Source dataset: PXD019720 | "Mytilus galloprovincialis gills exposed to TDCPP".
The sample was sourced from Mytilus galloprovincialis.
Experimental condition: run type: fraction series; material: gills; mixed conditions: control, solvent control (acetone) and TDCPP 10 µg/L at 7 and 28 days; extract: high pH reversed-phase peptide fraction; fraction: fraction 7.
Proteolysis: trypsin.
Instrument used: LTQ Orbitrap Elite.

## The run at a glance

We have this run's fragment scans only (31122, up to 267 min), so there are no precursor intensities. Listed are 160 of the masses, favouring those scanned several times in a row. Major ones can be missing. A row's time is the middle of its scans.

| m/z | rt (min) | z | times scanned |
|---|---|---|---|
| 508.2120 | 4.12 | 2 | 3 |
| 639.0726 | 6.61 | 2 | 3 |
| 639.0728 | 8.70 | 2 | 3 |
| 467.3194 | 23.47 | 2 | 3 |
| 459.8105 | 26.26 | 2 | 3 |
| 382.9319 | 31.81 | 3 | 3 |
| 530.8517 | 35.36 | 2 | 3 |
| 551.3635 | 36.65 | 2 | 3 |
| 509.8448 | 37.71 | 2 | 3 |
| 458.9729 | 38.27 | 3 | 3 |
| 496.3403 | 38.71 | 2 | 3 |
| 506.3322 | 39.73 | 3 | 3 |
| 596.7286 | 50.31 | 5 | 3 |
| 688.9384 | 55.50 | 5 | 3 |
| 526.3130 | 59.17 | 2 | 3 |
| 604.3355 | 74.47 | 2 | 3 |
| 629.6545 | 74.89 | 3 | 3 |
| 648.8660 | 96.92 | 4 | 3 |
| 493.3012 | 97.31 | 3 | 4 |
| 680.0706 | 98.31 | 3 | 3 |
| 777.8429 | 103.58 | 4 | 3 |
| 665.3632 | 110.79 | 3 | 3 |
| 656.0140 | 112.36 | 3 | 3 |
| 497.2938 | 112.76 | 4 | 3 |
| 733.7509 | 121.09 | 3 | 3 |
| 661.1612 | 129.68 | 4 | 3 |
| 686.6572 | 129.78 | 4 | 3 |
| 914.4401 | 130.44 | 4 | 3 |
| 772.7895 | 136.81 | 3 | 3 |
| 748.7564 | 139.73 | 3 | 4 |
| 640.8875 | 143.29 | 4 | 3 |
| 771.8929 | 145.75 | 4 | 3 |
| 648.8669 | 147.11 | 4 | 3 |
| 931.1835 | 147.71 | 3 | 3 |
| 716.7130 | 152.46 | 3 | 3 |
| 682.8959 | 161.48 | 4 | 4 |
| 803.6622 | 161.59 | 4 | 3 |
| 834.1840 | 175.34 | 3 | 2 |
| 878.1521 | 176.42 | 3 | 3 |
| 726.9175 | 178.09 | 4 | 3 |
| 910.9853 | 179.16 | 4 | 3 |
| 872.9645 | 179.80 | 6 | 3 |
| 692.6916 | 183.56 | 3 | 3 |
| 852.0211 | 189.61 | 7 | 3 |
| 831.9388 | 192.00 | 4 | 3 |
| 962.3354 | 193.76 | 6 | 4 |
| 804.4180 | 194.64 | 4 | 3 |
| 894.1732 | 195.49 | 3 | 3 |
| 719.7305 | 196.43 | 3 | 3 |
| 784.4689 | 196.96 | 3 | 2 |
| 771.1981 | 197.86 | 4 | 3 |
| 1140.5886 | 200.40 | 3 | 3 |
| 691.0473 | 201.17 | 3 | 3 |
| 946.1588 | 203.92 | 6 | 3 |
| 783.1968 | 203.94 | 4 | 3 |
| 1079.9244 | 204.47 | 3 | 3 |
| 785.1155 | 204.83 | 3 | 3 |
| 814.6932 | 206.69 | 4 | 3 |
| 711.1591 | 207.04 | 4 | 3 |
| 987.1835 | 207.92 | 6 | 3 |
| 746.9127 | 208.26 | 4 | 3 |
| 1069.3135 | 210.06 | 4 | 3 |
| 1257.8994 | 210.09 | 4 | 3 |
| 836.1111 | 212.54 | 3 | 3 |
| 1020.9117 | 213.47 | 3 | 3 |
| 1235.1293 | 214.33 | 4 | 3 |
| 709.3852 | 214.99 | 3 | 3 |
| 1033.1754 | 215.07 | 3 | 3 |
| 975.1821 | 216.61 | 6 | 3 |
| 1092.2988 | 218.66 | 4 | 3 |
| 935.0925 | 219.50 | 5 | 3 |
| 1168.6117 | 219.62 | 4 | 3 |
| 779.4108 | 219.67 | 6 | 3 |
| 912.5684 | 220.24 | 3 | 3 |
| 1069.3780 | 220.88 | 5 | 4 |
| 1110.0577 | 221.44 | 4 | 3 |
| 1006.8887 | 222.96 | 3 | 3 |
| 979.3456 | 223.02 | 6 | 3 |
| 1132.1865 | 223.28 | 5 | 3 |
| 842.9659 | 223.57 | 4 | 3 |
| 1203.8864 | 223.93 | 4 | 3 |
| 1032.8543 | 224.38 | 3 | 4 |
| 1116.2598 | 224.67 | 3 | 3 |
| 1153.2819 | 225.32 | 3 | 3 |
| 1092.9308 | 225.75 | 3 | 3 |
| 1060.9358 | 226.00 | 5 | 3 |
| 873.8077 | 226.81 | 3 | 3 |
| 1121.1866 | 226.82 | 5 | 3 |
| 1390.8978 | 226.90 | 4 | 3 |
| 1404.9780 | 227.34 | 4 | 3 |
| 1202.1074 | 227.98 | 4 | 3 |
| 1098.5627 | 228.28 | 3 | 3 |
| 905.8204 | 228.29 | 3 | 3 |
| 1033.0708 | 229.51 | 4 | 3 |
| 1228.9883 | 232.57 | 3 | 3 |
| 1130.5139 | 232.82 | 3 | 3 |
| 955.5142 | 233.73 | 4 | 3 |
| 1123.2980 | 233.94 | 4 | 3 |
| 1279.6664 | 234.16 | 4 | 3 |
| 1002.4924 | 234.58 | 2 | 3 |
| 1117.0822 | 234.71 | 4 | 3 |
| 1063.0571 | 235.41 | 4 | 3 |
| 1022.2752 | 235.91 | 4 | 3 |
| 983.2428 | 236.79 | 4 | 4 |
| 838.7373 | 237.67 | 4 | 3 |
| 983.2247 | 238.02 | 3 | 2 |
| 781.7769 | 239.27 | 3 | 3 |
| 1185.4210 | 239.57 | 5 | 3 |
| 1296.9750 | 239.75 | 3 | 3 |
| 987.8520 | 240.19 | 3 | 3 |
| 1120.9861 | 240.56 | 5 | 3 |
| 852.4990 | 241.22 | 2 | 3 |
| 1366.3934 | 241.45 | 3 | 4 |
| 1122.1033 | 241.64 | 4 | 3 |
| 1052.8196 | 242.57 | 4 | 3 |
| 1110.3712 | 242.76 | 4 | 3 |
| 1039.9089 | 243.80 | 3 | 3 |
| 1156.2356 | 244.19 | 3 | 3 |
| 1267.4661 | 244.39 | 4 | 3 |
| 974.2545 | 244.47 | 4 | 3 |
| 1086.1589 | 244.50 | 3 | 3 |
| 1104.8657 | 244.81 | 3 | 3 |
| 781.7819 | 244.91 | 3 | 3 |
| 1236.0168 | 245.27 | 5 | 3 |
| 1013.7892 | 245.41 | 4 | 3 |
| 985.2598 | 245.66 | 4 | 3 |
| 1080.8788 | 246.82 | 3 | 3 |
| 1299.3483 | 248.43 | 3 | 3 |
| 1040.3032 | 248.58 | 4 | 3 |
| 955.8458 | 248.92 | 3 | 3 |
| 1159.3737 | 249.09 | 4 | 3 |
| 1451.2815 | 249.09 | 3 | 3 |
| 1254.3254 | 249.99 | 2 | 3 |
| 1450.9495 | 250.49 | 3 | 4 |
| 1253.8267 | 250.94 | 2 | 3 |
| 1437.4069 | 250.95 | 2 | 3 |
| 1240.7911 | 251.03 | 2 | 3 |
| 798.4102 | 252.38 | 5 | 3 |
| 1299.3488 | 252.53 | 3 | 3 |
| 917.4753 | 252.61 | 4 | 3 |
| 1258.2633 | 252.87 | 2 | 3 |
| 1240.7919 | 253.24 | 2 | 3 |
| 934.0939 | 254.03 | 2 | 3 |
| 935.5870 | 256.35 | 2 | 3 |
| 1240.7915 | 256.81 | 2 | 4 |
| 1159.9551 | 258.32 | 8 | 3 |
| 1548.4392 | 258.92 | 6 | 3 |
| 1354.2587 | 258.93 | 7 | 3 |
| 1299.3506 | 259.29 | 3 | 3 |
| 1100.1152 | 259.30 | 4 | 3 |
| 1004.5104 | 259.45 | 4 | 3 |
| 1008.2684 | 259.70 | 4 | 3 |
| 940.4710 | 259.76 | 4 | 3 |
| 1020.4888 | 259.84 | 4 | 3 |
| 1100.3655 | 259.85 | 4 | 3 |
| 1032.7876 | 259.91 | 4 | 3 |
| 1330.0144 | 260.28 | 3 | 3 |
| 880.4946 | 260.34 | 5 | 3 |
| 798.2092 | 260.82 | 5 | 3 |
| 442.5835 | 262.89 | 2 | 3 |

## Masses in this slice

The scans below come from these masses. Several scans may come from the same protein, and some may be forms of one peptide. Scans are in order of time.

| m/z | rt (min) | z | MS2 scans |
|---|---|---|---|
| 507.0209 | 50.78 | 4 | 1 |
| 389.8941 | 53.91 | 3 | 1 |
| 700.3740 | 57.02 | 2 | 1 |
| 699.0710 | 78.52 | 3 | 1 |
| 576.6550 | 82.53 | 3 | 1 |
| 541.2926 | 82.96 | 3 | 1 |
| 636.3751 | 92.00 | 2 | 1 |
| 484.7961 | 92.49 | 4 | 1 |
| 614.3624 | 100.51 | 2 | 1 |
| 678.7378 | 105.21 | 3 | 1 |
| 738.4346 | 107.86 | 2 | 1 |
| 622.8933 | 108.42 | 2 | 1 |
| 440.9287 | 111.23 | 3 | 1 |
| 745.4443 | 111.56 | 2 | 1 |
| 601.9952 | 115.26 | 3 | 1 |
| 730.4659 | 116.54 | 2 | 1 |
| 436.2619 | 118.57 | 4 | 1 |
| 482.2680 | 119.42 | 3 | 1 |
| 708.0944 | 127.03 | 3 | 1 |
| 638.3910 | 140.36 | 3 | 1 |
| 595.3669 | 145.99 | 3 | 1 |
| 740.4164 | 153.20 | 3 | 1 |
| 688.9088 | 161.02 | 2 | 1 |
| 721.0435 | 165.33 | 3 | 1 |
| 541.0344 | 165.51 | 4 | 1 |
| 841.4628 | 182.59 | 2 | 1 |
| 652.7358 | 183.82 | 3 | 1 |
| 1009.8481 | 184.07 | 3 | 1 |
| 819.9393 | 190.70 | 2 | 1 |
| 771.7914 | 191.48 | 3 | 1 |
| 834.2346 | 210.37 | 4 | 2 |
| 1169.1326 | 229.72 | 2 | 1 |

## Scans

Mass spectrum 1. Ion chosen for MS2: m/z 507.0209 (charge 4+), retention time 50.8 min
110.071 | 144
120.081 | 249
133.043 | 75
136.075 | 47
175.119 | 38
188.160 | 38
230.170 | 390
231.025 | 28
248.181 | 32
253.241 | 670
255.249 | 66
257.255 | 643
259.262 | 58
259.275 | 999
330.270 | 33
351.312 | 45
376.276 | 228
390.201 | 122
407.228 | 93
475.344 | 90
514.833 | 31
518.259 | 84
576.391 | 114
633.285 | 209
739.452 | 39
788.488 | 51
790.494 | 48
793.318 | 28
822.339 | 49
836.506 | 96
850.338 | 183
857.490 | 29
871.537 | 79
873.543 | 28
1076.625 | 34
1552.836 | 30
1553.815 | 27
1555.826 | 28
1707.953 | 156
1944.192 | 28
Peak labels: y1 at 376.276, y5++ at 514.833, b1 at 390.201, b2 at 518.259, b3 at 633.285, b4 at 793.318, b5 at 850.338, a5 at 822.339, immonium H at 110.071, immonium F at 120.081, immonium C(cam) at 133.043, cleaved tag at 230.170
Suggested sequence: [+229.1629]-C[+57.0215]QDC[+57.0215]GFSAHK[+229.1629]K[+229.1629], 99%

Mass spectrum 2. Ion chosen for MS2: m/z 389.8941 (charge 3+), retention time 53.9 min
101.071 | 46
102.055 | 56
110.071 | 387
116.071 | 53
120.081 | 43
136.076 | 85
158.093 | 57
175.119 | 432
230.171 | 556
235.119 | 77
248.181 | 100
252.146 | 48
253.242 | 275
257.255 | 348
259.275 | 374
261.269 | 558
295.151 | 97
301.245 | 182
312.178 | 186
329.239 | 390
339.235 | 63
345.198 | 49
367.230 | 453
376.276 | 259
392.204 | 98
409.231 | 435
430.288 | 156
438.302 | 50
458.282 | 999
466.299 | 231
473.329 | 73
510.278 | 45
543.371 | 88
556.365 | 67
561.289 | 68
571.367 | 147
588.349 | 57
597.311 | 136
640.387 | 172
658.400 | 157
Peak labels: y1 at 175.119, y2 at 312.178, y3 at 409.231, y4 at 510.278, y5 at 597.311, b1 at 329.239, b2 at 458.282, b3 at 571.367, b4 at 658.400, y1-NH3 at 158.093, y2-NH3 at 295.151, y3-NH3 at 392.204, b4-H2O at 640.387, a1 at 301.245, a2 at 430.288, a3 at 543.371, PH internal at 235.119, immonium E at 102.055, immonium H at 110.071, cleaved tag at 230.171
Suggested sequence: [+229.1629]-VEISTPHR, 99%

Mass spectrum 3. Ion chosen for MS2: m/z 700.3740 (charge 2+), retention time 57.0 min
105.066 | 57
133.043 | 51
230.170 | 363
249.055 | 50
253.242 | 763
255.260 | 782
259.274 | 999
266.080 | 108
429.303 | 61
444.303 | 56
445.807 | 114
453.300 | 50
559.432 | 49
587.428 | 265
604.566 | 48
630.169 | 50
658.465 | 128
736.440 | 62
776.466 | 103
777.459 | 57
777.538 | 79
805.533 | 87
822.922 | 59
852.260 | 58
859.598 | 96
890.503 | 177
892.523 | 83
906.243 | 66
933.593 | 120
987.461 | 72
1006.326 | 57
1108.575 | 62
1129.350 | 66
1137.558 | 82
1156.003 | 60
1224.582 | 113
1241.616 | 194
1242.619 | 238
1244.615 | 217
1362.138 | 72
Peak labels: y2 at 266.080, b1 at 587.428, b2 at 658.465, b3 at 805.533, b4 at 933.593, a1 at 559.432, a3 at 777.538, immonium C(cam) at 133.043, cleaved tag at 230.170
Suggested sequence: [+229.1629]-K[+229.1629]AFQNSC[+57.0215]S, 90%

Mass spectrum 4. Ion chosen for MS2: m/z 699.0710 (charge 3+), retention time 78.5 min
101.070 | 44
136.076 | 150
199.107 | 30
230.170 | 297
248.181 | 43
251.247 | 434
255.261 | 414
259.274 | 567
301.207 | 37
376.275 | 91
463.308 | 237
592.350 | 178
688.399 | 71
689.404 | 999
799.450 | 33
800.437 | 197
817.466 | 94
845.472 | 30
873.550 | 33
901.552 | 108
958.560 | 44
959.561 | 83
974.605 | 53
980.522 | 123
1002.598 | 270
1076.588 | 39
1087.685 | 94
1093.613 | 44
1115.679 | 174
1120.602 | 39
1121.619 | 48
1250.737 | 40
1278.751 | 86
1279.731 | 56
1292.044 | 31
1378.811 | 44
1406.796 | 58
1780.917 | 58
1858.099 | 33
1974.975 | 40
Peak labels: y1 at 376.275, y2 at 463.308, y3 at 592.350, y4 at 689.404, y5 at 817.466, y6 at 980.522, y7 at 1093.613, b1 at 301.207, b4 at 901.552, b5 at 1002.598, b6 at 1115.679, b7 at 1278.751, b8 at 1406.796, y5-H2O at 799.450, y5-NH3 at 800.437, y7-NH3 at 1076.588, a4 at 873.550, a5 at 974.605, a6 at 1087.685, a8 at 1378.811, immonium Q at 101.070, immonium Y at 136.076, cleaved tag at 230.170
Suggested sequence: [+229.1629]-AK[+229.1629]NETLYQPESK[+229.1629], 99%

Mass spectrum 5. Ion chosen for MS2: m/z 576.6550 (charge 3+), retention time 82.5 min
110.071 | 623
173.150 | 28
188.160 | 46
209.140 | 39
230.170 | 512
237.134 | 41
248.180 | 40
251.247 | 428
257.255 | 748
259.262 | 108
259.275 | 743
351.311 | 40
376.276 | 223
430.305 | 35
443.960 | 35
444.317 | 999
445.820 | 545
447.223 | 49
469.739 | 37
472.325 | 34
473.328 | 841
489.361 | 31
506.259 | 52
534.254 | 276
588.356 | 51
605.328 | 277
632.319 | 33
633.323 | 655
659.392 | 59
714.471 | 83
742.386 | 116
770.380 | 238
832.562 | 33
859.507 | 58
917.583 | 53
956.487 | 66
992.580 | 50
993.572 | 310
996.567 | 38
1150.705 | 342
Peak labels: y1 at 376.276, y2 at 473.328, y3 at 588.356, y4 at 659.392, y6 at 859.507, b2 at 447.223, b3 at 534.254, b4 at 633.323, b5 at 770.380, b7 at 956.487, b7-H2O++ at 469.739, a3 at 506.259, a4 at 605.328, a5 at 742.386, immonium H at 110.071, cleaved tag at 230.170
Suggested sequence: [+229.1629]-GC[+57.0215]SVHVSIADPK[+229.1629], 99%

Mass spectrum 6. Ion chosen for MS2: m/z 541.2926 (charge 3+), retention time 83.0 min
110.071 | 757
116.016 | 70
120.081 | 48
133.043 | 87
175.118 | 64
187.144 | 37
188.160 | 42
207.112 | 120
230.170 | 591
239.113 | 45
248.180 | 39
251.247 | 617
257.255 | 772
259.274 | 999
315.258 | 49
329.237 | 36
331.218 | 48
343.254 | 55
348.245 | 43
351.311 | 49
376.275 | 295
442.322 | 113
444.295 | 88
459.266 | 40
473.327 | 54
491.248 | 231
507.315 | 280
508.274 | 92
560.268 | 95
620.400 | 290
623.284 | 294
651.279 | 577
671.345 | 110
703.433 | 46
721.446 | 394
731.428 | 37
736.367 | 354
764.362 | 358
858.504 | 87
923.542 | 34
Peak labels: y1 at 376.275, y2 at 507.315, y3 at 620.400, y4 at 721.446, y5 at 858.504, b1 at 331.218, b2 at 491.248, b3 at 651.279, b4 at 764.362, y4-H2O at 703.433, a3 at 623.284, a4 at 736.367, HT internal at 239.113, immonium H at 110.071, immonium C(cam) at 133.043, cleaved tag at 230.170
Suggested sequence: [+229.1629]-TC[+57.0215]C[+57.0215]IHTLMK[+229.1629], 99%

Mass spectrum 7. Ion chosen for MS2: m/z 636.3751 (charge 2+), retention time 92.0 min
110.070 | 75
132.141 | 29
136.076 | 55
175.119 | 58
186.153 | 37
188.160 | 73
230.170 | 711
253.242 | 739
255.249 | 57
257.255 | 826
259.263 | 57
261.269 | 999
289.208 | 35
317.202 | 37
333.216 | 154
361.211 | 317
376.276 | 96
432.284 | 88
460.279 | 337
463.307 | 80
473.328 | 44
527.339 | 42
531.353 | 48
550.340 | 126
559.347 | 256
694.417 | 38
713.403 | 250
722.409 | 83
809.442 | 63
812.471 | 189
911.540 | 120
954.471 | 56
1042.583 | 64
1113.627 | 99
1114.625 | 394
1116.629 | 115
Peak labels: y1 at 376.276, y2 at 463.307, y3 at 550.340, y4 at 713.403, y5 at 812.471, y6 at 911.540, b1 at 361.211, b2 at 460.279, b3 at 559.347, b4 at 722.409, b5 at 809.442, a1 at 333.216, a2 at 432.284, a3 at 531.353, a4 at 694.417, immonium Y at 136.076, cleaved tag at 230.170
Suggested sequence: [+229.1629]-MVVYSSK[+229.1629], 99%

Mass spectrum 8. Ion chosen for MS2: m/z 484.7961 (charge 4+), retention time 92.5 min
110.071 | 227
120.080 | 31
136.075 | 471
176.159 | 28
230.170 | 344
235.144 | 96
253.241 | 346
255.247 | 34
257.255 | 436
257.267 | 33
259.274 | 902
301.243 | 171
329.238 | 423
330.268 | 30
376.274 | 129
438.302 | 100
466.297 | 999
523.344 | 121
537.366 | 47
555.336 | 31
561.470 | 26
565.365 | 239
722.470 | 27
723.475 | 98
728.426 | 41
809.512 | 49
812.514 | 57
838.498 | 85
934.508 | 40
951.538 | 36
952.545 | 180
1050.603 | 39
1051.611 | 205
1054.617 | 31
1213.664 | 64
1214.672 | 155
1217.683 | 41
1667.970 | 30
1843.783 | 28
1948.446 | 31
Peak labels: y1 at 376.274, y2 at 523.344, y5++ at 555.336, b1 at 329.238, b2 at 466.297, b3 at 565.365, b4 at 728.426, a1 at 301.243, a2 at 438.302, a3 at 537.366, immonium H at 110.071, immonium F at 120.080, immonium Y at 136.075, cleaved tag at 230.170
Suggested sequence: [+229.1629]-VHVYVNDK[+229.1629]FK[+229.1629], 99%

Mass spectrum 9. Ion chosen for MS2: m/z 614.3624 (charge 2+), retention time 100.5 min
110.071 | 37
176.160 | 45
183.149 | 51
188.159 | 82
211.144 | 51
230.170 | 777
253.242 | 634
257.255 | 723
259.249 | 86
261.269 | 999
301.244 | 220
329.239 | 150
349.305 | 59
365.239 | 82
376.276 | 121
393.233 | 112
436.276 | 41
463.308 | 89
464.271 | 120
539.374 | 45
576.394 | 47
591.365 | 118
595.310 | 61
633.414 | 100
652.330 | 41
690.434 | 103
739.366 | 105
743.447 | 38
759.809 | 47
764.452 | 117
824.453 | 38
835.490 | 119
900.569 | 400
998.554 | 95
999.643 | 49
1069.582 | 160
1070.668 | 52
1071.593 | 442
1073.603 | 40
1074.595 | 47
Peak labels: y1 at 376.276, y3 at 576.394, y4 at 633.414, y5 at 764.452, y6 at 835.490, b1 at 393.233, b2 at 464.271, b3 at 595.310, b4 at 652.330, b5 at 739.366, a1 at 365.239, a2 at 436.276, cleaved tag at 230.170
Suggested sequence: [+229.1629]-YAMGSLK[+229.1629], 99%

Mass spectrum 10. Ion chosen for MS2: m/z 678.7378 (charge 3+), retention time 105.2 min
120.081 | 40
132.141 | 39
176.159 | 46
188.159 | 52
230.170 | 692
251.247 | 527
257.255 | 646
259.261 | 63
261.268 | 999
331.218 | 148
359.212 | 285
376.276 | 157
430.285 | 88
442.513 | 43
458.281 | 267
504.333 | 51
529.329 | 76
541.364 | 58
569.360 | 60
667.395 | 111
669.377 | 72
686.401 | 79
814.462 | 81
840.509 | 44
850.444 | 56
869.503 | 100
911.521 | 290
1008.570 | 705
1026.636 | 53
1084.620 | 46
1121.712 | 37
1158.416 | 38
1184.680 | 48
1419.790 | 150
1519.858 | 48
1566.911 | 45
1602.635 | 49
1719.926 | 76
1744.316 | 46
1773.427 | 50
Peak labels: y1 at 376.276, y2 at 504.333, y3 at 667.395, y4 at 814.462, y5 at 911.521, y6 at 1008.570, b1 at 359.212, b2 at 458.281, b4 at 669.377, b5 at 1026.636, a1 at 331.218, a2 at 430.285, PNK[+229.1629] internal at 569.360, immonium F at 120.081, cleaved tag at 230.170
Suggested sequence: [+229.1629]-EVPNK[+229.1629]PPFYQK[+229.1629], 99%

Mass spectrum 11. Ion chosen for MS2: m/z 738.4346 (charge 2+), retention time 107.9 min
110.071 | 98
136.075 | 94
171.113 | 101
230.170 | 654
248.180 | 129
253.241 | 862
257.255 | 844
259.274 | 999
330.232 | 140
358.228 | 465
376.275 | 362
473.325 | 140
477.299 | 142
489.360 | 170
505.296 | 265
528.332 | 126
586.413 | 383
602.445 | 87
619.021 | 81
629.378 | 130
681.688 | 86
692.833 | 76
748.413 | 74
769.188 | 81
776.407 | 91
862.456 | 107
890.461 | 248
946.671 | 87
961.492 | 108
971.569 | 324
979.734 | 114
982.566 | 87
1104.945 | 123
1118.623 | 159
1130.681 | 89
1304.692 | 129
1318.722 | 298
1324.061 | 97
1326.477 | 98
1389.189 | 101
Peak labels: y1 at 376.275, y2 at 489.360, y3 at 586.413, y7 at 971.569, y8 at 1118.623, b1 at 358.228, b2 at 505.296, b5 at 776.407, b6 at 890.461, a1 at 330.232, a2 at 477.299, a5 at 748.413, a6 at 862.456, cleaved tag at 230.170
Suggested sequence: [+229.1629]-QFPSSNPLK[+229.1629], 99%

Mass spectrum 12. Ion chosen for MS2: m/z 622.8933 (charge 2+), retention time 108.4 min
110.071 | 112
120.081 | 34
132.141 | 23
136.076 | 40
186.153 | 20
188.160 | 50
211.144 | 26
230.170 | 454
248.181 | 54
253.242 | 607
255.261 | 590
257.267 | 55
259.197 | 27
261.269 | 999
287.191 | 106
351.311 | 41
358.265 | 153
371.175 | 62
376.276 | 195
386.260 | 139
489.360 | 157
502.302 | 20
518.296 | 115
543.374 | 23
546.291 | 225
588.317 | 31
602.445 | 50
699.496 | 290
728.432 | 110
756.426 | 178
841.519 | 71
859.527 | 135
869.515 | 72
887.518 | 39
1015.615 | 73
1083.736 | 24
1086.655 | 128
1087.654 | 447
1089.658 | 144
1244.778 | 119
Peak labels: y1 at 376.276, y2 at 489.360, y3 at 602.445, y4 at 699.496, y5 at 859.527, b1 at 287.191, b2 at 386.260, b3 at 546.291, b5 at 756.426, b6 at 869.515, a1 at 259.197, a2 at 358.265, a3 at 518.296, a5 at 728.432, a6 at 841.519, precursor at 1244.778, C[+57.0215]PL internal at 371.175, cleaved tag at 230.170
Suggested sequence: [+229.1629]-GVC[+57.0215]PLLK[+229.1629], 99%

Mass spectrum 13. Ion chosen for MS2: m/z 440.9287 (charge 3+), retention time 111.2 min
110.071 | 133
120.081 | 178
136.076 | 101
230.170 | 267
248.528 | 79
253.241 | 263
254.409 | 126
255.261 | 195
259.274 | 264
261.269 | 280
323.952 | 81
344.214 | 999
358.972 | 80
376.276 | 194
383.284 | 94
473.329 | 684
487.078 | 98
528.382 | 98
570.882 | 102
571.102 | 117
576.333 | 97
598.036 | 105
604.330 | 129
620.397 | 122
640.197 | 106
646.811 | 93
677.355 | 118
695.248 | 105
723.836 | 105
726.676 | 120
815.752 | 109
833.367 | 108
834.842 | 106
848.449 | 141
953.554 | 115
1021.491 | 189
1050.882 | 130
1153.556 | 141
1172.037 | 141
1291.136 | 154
Peak labels: y1 at 376.276, y2 at 473.329, y3 at 620.397, b1 at 344.214, b3 at 604.330, b5 at 848.449, a3 at 576.333, immonium F at 120.081, immonium Y at 136.076, cleaved tag at 230.170
Suggested sequence: [+229.1629]-NPYPFPK[+229.1629], 95%

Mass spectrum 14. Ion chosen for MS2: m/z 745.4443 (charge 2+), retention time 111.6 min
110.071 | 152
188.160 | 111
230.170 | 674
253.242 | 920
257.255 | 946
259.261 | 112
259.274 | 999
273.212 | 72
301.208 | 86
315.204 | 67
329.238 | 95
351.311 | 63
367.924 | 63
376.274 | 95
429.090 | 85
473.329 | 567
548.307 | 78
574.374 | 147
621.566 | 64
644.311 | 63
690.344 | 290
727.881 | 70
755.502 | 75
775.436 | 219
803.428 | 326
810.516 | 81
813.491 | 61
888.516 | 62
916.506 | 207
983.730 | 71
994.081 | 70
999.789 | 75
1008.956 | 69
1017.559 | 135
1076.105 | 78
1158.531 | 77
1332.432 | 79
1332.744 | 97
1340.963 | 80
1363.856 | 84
Peak labels: y1 at 376.274, y2 at 473.329, y3 at 574.374, b1 at 301.208, b5 at 690.344, b6 at 803.428, b7 at 916.506, b8 at 1017.559, a1 at 273.212, a6 at 775.436, a7 at 888.516, cleaved tag at 230.170
Suggested sequence: [+229.1629]-ASGMNIITPK[+229.1629], 99%

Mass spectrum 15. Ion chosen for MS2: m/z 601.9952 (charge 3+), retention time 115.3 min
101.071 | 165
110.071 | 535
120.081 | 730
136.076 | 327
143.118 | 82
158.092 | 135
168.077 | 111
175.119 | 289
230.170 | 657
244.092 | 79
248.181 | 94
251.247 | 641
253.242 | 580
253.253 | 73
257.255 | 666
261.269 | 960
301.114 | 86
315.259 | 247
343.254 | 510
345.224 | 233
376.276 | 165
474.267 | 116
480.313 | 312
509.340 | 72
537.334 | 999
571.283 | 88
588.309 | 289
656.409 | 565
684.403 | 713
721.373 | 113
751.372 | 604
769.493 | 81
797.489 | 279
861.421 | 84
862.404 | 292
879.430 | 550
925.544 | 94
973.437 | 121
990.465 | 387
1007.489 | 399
Peak labels: y1 at 175.119, y3 at 345.224, y4 at 474.267, y5 at 588.309, y6 at 751.372, y7 at 879.430, y8 at 1007.489, b1 at 343.254, b2 at 480.313, b3 at 537.334, b4 at 684.403, b5 at 797.489, b6 at 925.544, y1-NH3 at 158.092, y5-NH3 at 571.283, y7-H2O at 861.421, y7-NH3 at 862.404, y8-NH3 at 990.465, b10-H2O++ at 721.373, a1 at 315.259, a3 at 509.340, a4 at 656.409, a5 at 769.493, NE internal at 244.092, NEG internal at 301.114, immonium Q at 101.071, immonium H at 110.071, immonium F at 120.081, immonium Y at 136.076, cleaved tag at 230.170
Suggested sequence: [+229.1629]-LHGFLQQYNEGIR, 99%

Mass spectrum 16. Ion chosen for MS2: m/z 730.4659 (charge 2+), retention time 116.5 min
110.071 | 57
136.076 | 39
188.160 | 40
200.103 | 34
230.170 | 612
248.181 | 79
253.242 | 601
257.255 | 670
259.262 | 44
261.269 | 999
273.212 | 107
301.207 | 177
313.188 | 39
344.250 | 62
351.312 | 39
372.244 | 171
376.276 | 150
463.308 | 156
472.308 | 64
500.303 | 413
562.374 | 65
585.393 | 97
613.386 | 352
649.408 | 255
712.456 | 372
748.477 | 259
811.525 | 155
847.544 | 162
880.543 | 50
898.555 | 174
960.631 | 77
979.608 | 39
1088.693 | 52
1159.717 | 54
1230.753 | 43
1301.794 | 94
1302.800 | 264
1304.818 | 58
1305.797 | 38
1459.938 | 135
Peak labels: y1 at 376.276, y2 at 463.308, y3 at 562.374, y4 at 649.408, y5 at 748.477, y6 at 847.544, y7 at 960.631, y8 at 1088.693, y9 at 1159.717, b1 at 301.207, b2 at 372.244, b3 at 500.303, b4 at 613.386, b5 at 712.456, b6 at 811.525, b7 at 898.555, b7-H2O at 880.543, b8-H2O at 979.608, a1 at 273.212, a2 at 344.250, a3 at 472.308, a4 at 585.393, AQ internal at 200.103, AQL internal at 313.188, cleaved tag at 230.170
Suggested sequence: [+229.1629]-AAQLVVSVSK[+229.1629], 99%

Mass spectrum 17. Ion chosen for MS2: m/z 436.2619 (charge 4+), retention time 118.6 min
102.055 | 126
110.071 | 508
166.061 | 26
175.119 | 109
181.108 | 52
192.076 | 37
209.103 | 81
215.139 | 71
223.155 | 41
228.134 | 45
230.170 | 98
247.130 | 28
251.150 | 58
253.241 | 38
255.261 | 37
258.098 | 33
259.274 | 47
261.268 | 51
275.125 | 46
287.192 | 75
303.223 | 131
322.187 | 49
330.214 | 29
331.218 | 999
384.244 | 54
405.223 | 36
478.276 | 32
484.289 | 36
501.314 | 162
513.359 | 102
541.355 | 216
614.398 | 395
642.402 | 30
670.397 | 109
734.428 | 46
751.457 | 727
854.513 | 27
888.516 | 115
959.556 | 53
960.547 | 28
Peak labels: y1 at 175.119, y4 at 501.314, y5 at 614.398, y6 at 751.457, y7 at 888.516, y8 at 959.556, b1 at 331.218, b3 at 541.355, b4 at 670.397, b6 at 854.513, y4-NH3 at 484.289, y6-NH3 at 734.428, a1 at 303.223, a3 at 513.359, a4 at 642.402, AH-CO internal at 181.108, AH internal at 209.103, HL-CO internal at 223.155, LN internal at 228.134, HH-CO internal at 247.130, HL internal at 251.150, HH internal at 275.125, LAH internal at 322.187, HLNL internal at 478.276, immonium E at 102.055, immonium H at 110.071, cleaved tag at 230.170
Suggested sequence: [+229.1629]-TPLELAHHLNLVR, 99%

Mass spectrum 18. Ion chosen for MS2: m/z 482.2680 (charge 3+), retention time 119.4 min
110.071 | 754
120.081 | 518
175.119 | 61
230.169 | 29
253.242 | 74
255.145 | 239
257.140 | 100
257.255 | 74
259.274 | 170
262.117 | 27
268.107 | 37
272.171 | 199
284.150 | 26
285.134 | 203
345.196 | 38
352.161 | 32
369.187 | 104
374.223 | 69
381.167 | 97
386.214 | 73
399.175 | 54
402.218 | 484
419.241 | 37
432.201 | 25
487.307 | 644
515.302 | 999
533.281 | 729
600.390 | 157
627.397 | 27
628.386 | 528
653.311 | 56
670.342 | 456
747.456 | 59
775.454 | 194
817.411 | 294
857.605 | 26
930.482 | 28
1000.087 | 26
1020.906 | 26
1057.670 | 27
Peak labels: y1 at 175.119, y2 at 272.171, y3 at 386.214, y4 at 533.281, y5 at 670.342, y6 at 817.411, b1 at 345.196, b2 at 402.218, b3 at 515.302, b4 at 628.386, b5 at 775.454, y2-NH3 at 255.145, y3-NH3 at 369.187, y5-NH3 at 653.311, a2 at 374.223, a3 at 487.307, a4 at 600.390, a5 at 747.456, FH-CO internal at 257.140, FN internal at 262.117, FH internal at 285.134, HFN internal at 399.175, FHF internal at 432.201, immonium H at 110.071, immonium F at 120.081, cleaved tag at 230.169
Suggested sequence: [+229.1629]-DGIIFHFNPR, 99%

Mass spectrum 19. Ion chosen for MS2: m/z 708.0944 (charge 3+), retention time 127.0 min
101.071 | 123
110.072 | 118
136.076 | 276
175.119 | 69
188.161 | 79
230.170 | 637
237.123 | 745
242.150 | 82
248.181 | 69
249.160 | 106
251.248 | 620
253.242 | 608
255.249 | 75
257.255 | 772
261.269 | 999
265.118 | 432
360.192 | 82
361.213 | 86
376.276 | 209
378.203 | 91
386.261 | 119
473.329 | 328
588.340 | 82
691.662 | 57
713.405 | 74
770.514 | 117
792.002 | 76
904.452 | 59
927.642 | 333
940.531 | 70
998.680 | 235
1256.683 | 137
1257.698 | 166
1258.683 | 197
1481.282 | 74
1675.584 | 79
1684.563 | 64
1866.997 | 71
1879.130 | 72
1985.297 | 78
Peak labels: y1 at 376.276, y2 at 473.329, y4 at 927.642, y5 at 998.680, b2 at 265.118, b3 at 378.203, b3-H2O at 360.192, a2 at 237.123, immonium Q at 101.071, immonium Y at 136.076, cleaved tag at 230.170
Suggested sequence: TYLYTLQLQAPK[+229.1629]PK[+229.1629], 90%

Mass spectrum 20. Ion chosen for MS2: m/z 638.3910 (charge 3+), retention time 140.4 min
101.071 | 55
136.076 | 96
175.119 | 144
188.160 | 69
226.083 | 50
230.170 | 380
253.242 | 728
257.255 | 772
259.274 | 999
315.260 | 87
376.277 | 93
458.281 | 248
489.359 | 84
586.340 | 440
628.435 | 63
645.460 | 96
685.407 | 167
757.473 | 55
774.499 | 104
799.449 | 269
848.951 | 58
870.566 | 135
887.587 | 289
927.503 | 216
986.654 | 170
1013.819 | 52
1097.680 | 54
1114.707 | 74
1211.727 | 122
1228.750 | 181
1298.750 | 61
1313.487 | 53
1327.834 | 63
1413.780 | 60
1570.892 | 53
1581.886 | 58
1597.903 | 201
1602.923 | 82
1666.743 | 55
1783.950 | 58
Peak labels: y1 at 175.119, y3 at 645.460, y4 at 774.499, y5 at 887.587, y6 at 986.654, y7 at 1114.707, y8 at 1228.750, y9 at 1327.834, y11 at 1570.892, b2 at 458.281, b3 at 586.340, b4 at 685.407, b5 at 799.449, b6 at 927.503, y3-NH3 at 628.435, y4-NH3 at 757.473, y5-NH3 at 870.566, y7-NH3 at 1097.680, y8-NH3 at 1211.727, a1 at 315.260, immonium Q at 101.071, cleaved tag at 230.170
Suggested sequence: [+229.1629]-IDQVNQVLELK[+229.1629]R, 99%

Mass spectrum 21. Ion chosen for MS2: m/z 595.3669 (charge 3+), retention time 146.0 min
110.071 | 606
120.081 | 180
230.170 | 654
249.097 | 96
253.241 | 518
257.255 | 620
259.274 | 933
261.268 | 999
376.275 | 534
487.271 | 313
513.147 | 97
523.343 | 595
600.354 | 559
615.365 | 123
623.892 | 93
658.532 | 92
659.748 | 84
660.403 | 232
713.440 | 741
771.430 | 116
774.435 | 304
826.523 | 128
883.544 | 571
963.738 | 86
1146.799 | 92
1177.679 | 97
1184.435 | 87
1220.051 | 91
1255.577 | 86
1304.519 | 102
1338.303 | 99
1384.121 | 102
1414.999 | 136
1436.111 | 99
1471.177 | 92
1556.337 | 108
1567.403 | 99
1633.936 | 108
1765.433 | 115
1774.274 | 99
Peak labels: y1 at 376.275, y2 at 523.343, y3 at 660.403, b2 at 487.271, b3 at 600.354, b4 at 713.440, b5 at 826.523, b6 at 883.544, y4-NH3 at 771.430, immonium H at 110.071, immonium F at 120.081, cleaved tag at 230.170
Suggested sequence: [+229.1629]-QELLIGLQHFK[+229.1629], 99%

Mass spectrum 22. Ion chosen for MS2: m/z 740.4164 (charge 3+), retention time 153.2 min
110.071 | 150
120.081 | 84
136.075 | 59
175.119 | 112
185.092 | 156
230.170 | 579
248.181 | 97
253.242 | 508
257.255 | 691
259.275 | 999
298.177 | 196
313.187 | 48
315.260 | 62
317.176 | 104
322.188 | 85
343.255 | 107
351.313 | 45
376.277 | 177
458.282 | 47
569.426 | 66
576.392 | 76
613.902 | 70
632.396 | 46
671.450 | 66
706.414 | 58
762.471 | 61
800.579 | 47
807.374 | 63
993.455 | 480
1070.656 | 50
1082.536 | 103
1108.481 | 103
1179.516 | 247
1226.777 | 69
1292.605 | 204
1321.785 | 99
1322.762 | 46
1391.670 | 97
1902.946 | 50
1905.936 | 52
Peak labels: y1 at 175.119, y2 at 322.188, y6 at 807.374, y7 at 993.455, y8 at 1108.481, y9 at 1179.516, y10 at 1292.605, y11 at 1391.670, b1 at 343.255, b7 at 1226.777, b7++ at 613.902, a1 at 315.260, a3 at 800.579, immonium F at 120.081, cleaved tag at 230.170
Suggested sequence: [+229.1629]-LK[+229.1629]QVIADWNNQEFR, 99%

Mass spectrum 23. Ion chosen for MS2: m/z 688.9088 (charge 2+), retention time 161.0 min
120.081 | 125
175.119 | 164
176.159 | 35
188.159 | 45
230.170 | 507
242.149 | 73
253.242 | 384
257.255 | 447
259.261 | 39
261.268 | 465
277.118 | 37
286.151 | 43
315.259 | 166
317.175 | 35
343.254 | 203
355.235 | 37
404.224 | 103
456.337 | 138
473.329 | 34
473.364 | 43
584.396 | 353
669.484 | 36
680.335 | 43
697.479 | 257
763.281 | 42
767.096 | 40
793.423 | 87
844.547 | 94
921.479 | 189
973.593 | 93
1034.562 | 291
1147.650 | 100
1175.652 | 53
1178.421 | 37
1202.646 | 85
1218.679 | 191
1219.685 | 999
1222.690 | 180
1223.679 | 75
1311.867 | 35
Peak labels: y1 at 175.119, y3 at 404.224, y5 at 680.335, y6 at 793.423, y7 at 921.479, y8 at 1034.562, b1 at 343.254, b2 at 456.337, b3 at 584.396, b4 at 697.479, b5 at 844.547, b6 at 973.593, y2-NH3 at 286.151, a1 at 315.259, a4 at 669.484, IQL internal at 355.235, immonium F at 120.081, cleaved tag at 230.170
Suggested sequence: [+229.1629]-LIQLFETQR, 99%

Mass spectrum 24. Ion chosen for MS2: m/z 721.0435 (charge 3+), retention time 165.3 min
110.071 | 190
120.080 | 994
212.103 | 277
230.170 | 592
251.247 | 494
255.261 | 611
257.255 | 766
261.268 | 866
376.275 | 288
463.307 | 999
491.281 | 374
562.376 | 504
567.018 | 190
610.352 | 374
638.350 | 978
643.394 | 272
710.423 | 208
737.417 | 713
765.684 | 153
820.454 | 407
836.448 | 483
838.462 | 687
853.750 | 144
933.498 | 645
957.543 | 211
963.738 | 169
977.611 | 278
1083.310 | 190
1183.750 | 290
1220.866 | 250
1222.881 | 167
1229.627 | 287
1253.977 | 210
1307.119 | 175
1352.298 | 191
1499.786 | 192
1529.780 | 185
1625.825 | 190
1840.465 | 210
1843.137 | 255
Peak labels: y1 at 376.275, y2 at 463.307, y3 at 562.376, y5 at 836.448, y6 at 933.498, b3 at 491.281, b4 at 638.350, b5 at 737.417, b6 at 838.462, b6-H2O at 820.454, a4 at 610.352, PN internal at 212.103, immonium F at 120.080, cleaved tag at 230.170
Suggested sequence: [+229.1629]-GFGFVTFQDPNC[+57.0215]VSK[+229.1629], 99%

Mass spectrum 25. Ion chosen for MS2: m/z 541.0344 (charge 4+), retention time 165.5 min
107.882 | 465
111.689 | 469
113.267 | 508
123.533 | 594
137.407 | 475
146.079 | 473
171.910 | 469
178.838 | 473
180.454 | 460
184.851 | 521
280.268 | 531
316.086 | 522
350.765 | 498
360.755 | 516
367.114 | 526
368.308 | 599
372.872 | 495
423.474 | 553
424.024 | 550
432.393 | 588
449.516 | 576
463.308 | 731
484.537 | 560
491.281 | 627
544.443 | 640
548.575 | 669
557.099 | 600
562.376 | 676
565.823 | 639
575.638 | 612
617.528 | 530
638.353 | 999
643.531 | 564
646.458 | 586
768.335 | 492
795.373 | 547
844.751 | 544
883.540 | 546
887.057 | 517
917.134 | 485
The same neutral mass as scan 24, in a different charge state and at about the same time. The peaks in common include that scan's b3, b4, y2 and y3.
Peak labels: y2 at 463.308, y3 at 562.376, b3 at 491.281, b4 at 638.353
Suggested sequence: [+229.1629]-GFGFVTFQDPNC[+57.0215]VSK[+229.1629], 90%

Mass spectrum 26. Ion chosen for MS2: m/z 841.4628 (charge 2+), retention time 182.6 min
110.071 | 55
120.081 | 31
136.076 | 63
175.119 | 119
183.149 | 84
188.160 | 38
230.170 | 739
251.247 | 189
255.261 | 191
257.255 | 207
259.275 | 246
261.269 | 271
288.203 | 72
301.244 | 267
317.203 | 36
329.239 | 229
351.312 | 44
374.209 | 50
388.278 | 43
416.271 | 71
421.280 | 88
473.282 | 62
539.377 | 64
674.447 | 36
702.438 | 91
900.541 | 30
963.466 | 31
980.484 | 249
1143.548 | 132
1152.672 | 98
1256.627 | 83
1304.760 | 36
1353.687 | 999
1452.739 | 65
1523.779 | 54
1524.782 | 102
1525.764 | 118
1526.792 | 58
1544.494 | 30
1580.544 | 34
Peak labels: y1 at 175.119, y2 at 288.203, y8 at 980.484, y9 at 1143.548, y10 at 1256.627, y11 at 1353.687, b1 at 329.239, b3 at 539.377, b4 at 702.438, b6 at 900.541, y8-NH3 at 963.466, a1 at 301.244, a4 at 674.447, PLY internal at 374.209, immonium F at 120.081, immonium Y at 136.076, cleaved tag at 230.170
Suggested sequence: [+229.1629]-VPLYPTMFSELR, 99%

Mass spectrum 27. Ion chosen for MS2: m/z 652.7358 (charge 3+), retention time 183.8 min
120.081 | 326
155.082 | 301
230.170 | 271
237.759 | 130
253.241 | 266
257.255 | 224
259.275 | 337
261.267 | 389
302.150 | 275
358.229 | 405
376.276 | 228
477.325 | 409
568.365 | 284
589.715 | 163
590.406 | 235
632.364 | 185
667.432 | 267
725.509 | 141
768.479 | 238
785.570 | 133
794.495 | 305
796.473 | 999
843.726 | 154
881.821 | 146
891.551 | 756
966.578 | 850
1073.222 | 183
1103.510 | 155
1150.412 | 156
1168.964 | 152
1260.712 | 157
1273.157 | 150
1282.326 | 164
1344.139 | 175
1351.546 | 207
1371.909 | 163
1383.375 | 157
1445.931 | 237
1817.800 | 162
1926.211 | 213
Peak labels: y1 at 376.276, y2 at 477.325, y3 at 590.406, y5 at 794.495, y6 at 891.551, b1 at 358.229, b3 at 568.365, b4 at 667.432, b5 at 796.473, b7 at 966.578, a5 at 768.479, PG internal at 155.082, PGF internal at 302.150, immonium F at 120.081, cleaved tag at 230.170
Suggested sequence: [+229.1629]-QPIVELGVPGFITK[+229.1629], 99%

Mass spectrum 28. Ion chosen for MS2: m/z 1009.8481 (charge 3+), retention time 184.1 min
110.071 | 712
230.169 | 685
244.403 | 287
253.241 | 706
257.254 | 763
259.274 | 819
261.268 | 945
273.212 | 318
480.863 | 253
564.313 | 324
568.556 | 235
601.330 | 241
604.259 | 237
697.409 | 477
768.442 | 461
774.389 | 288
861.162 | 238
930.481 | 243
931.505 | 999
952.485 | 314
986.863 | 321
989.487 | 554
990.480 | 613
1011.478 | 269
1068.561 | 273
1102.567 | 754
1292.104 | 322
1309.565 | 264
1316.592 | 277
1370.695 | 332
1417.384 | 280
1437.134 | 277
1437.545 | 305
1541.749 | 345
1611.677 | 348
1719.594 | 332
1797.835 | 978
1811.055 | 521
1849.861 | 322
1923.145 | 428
Peak labels: y4 at 697.409, y5 at 768.442, y6 at 931.505, y7 at 1068.561, b5 at 774.389, b7 at 989.487, b8 at 1102.567, b12-H2O at 1541.749, a1 at 273.212, immonium H at 110.071, cleaved tag at 230.169
Suggested sequence: [+229.1629]-AWGTETNILDDNVGMIHYASSFK[+229.1629], 90%

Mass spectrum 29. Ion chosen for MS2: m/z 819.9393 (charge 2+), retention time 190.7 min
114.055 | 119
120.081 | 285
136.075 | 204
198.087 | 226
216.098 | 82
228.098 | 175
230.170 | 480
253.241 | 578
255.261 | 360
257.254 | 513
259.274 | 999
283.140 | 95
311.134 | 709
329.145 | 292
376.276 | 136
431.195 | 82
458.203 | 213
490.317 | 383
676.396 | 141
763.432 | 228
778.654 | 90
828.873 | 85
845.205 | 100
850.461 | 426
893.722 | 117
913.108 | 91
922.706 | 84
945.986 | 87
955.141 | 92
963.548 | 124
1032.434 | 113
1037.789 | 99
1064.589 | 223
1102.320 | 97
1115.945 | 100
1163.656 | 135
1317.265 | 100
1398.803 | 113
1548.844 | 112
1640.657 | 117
Peak labels: y1 at 376.276, y2 at 490.317, y3 at 676.396, y4 at 763.432, y5 at 850.461, y6 at 963.548, y7 at 1064.589, y8 at 1163.656, b1 at 114.055, b2 at 228.098, b3 at 329.145, b3-H2O at 311.134, b4-H2O at 458.203, NT-H2O internal at 198.087, NT internal at 216.098, immonium F at 120.081, cleaved tag at 230.170
Suggested sequence: [+42.0106]-ANTFVTLSSWNK[+229.1629], 99%

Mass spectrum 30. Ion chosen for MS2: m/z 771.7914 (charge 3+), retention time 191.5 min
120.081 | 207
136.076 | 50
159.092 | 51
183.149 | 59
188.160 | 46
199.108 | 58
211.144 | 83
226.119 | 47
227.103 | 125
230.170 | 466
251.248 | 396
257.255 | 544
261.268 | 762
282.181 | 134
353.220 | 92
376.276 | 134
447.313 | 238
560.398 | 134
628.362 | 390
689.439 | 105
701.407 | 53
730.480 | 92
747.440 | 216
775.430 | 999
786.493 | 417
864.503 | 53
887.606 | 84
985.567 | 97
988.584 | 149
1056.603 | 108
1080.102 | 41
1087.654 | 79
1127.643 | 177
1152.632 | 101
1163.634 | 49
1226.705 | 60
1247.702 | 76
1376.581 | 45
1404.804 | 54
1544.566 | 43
Peak labels: y1 at 376.276, y2 at 447.313, y3 at 560.398, y4 at 689.439, y5 at 786.493, y7 at 988.584, y8 at 1087.654, b5 at 628.362, b6 at 775.430, b8 at 985.567, b9 at 1056.603, b10 at 1127.643, b11 at 1226.705, a6 at 747.440, PL-CO internal at 183.149, TP internal at 199.108, PL internal at 211.144, PE internal at 227.103, PLA internal at 282.181, PLAA internal at 353.220, immonium F at 120.081, cleaved tag at 230.170
Suggested sequence: [+229.1629]-GIGNGFPLAAVVTTPEIAK[+229.1629], 99%

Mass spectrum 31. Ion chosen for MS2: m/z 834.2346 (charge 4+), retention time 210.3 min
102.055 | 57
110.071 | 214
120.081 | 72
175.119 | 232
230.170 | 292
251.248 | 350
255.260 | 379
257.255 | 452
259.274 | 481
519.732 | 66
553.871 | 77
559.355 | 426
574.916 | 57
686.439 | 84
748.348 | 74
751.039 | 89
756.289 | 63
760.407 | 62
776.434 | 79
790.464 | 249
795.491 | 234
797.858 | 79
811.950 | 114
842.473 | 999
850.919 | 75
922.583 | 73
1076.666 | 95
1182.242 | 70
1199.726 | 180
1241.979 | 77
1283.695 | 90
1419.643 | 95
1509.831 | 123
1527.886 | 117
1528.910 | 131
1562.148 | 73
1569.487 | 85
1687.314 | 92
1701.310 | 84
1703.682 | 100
Peak labels: y1 at 175.119, y5 at 559.355, y8 at 842.473, y9 at 1199.726, y12 at 1527.886, b12++ at 776.434, b13++ at 811.950, b5-NH3 at 795.491, b8-NH3 at 1076.666, NTIK[+229.1629] internal at 686.439, immonium E at 102.055, cleaved tag at 230.170
Suggested sequence: [+229.1629]-LELARPALEEAEAALNTIK[+229.1629]PADIATVR, 90%

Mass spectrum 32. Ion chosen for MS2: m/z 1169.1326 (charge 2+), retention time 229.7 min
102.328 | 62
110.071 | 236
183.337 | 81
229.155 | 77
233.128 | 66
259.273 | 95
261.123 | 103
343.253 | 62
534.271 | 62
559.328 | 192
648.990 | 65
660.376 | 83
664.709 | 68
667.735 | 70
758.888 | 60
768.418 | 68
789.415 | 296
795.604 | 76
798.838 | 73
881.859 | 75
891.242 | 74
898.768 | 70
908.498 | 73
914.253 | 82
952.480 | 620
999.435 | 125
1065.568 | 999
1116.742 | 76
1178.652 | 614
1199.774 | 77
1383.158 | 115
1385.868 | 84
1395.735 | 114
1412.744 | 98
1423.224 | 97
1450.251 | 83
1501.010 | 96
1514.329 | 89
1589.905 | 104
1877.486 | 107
Peak labels: y2 at 229.155, b1 at 343.253, b3 at 559.328, b4 at 660.376, b5 at 789.415, b6 at 952.480, b7 at 1065.568, b8 at 1178.652, b10 at 1412.744, PY-CO internal at 233.128, PY internal at 261.123, immonium H at 110.071
Suggested sequence: [+229.1629]-ITDTEYLIFSPYVSIHPL, 99%

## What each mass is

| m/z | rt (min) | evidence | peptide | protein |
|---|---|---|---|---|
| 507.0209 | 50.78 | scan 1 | [+229.1629]-C[+57.0215]QDC[+57.0215]GFSAHK[+229.1629]K[+229.1629] | Beta-chimaerin (A0A8B6GY58) |
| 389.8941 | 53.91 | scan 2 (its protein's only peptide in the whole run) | [+229.1629]-VEISTPHR | Uncharacterized protein (A0A8B6CEW4) (rests on one peptide) |
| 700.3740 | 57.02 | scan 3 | [+229.1629]-K[+229.1629]AFQNSC[+57.0215]S | Alanine--glyoxylate aminotransferase 2, mitochondrial (A0A8B6E375) |
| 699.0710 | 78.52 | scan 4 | [+229.1629]-AK[+229.1629]NETLYQPESK[+229.1629] | Uncharacterized protein (A0A8B6GU24) |
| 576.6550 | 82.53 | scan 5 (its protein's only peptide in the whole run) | [+229.1629]-GC[+57.0215]SVHVSIADPK[+229.1629] | RRM domain-containing protein (A0A8B6CAQ7) (rests on one peptide) |
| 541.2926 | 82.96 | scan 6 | [+229.1629]-TC[+57.0215]C[+57.0215]IHTLMK[+229.1629] | Dynein heavy chain, axonemal (A0A8B6FN07) |
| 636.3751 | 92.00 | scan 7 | [+229.1629]-MVVYSSK[+229.1629] | PDZ GRASP-type domain-containing protein (A0A8B6BRR1) |
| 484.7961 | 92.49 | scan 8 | [+229.1629]-VHVYVNDK[+229.1629]FK[+229.1629] | Galectin (A0A8B6BXH8) |
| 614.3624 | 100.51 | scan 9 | [+229.1629]-YAMGSLK[+229.1629] | Dynein heavy chain, axonemal (A0A8B6FN07) |
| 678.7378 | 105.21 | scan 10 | [+229.1629]-EVPNK[+229.1629]PPFYQK[+229.1629] | Beta-chimaerin (A0A8B6GY58) |
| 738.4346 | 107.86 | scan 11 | [+229.1629]-QFPSSNPLK[+229.1629] | PDZ GRASP-type domain-containing protein (A0A8B6BRR1) |
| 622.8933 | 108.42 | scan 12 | [+229.1629]-GVC[+57.0215]PLLK[+229.1629] | Bifunctional polynucleotide phosphatase/kinase (A0A8B6GZQ1) |
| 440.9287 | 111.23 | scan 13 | [+229.1629]-NPYPFPK[+229.1629] | Uncharacterized protein (A0A8B6GU24) |
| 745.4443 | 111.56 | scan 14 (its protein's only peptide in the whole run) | [+229.1629]-ASGMNIITPK[+229.1629] | B box-type domain-containing protein (A0A8B6DEG9) (rests on one peptide) |
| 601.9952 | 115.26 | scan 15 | [+229.1629]-LHGFLQQYNEGIR | Dynein heavy chain, axonemal (A0A8B6FN07) |
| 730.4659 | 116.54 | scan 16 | [+229.1629]-AAQLVVSVSK[+229.1629] | Dynein heavy chain, axonemal (A0A8B6FN07) |
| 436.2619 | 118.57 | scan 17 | [+229.1629]-TPLELAHHLNLVR | Bifunctional polynucleotide phosphatase/kinase (A0A8B6GZQ1) |
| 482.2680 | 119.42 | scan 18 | [+229.1629]-DGIIFHFNPR | Galectin (A0A8B6BXH8) |
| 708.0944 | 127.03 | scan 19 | TYLYTLQLQAPK[+229.1629]PK[+229.1629] | Beta-chimaerin (A0A8B6GY58) |
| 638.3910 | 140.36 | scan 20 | [+229.1629]-IDQVNQVLELK[+229.1629]R | COP9 signalosome complex subunit 2 (A0A8B6E2A8) |
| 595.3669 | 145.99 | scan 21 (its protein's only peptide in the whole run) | [+229.1629]-QELLIGLQHFK[+229.1629] | U8 snoRNA-decapping enzyme (A0A8B6EW70) (rests on one peptide) |
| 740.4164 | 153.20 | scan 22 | [+229.1629]-LK[+229.1629]QVIADWNNQEFR | Dynein heavy chain, axonemal (A0A8B6FN07) |
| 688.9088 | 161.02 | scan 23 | [+229.1629]-LIQLFETQR | Dynein heavy chain, axonemal (A0A8B6FN07) |
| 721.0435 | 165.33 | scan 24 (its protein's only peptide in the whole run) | [+229.1629]-GFGFVTFQDPNC[+57.0215]VSK[+229.1629] | RRM domain-containing protein (A0A8B6C968) (rests on one peptide) |
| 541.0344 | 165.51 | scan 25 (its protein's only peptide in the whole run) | [+229.1629]-GFGFVTFQDPNC[+57.0215]VSK[+229.1629] | RRM domain-containing protein (A0A8B6C968) (rests on one peptide) |
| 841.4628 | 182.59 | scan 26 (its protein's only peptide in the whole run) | [+229.1629]-VPLYPTMFSELR | Cilia- and flagella-associated protein 91 (A0A8B6EW69) (rests on one peptide) |
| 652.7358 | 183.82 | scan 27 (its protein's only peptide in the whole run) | [+229.1629]-QPIVELGVPGFITK[+229.1629] | Uncharacterized protein (A0A8B6GUH6) (rests on one peptide) |
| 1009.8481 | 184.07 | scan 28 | [+229.1629]-AWGTETNILDDNVGMIHYASSFK[+229.1629] | Galectin (A0A8B6BXH8) |
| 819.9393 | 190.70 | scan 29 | [+42.0106]-ANTFVTLSSWNK[+229.1629] | Galectin (A0A8B6BXH8) |
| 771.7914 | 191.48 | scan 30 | [+229.1629]-GIGNGFPLAAVVTTPEIAK[+229.1629] | Alanine--glyoxylate aminotransferase 2, mitochondrial (A0A8B6E375) |
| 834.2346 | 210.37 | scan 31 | [+229.1629]-LELARPALEEAEAALNTIK[+229.1629]PADIATVR | Dynein heavy chain, axonemal (A0A8B6FN07) |
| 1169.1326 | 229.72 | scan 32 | [+229.1629]-ITDTEYLIFSPYVSIHPL | Galectin (A0A8B6BXH8) |

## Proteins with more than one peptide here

- Scans 1, 10 and 19: 3 peptides of Beta-chimaerin (MGAL_10B043909, A0A8B6GY58). These scans cover residues 41-54, 61-71 and 266-276 of its 523 residues.
- Scans 3 and 30: 2 peptides of Alanine--glyoxylate aminotransferase 2, mitochondrial (MGAL_10B072863, A0A8B6E375). These scans cover residues 112-130 and 263-270 of its 270 residues.
- Scans 4 and 13: 2 peptides of Uncharacterized protein (MGAL_10B084806, A0A8B6GU24). These scans cover residues 10-16 and 92-103 of its 170 residues.
- Scans 6, 9, 15, 16, 22, 23 and 31: 7 peptides of Dynein heavy chain, axonemal (MGAL_10B002493, A0A8B6FN07). These scans cover residues 400-409, 615-621, 917-930, 1583-1591, 1607-1615, 2251-2263 and 2625-2651 of its 3966 residues.
- Scans 7 and 11: 2 peptides of PDZ GRASP-type domain-containing protein (MGAL_10B008365, A0A8B6BRR1). These scans cover residues 69-75 and 206-214 of its 418 residues.
- Scans 8, 18, 28, 29 and 32: 5 peptides of Galectin (MGAL_10B059578, A0A8B6BXH8). These scans cover residues 2-13, 51-60, 76-98, 109-118 and 128-145 of its 145 residues.
- Scans 12 and 17: 2 peptides of Bifunctional polynucleotide phosphatase/kinase (MGAL_10B068040, A0A8B6GZQ1). These scans cover residues 40-46 and 340-352 of its 412 residues.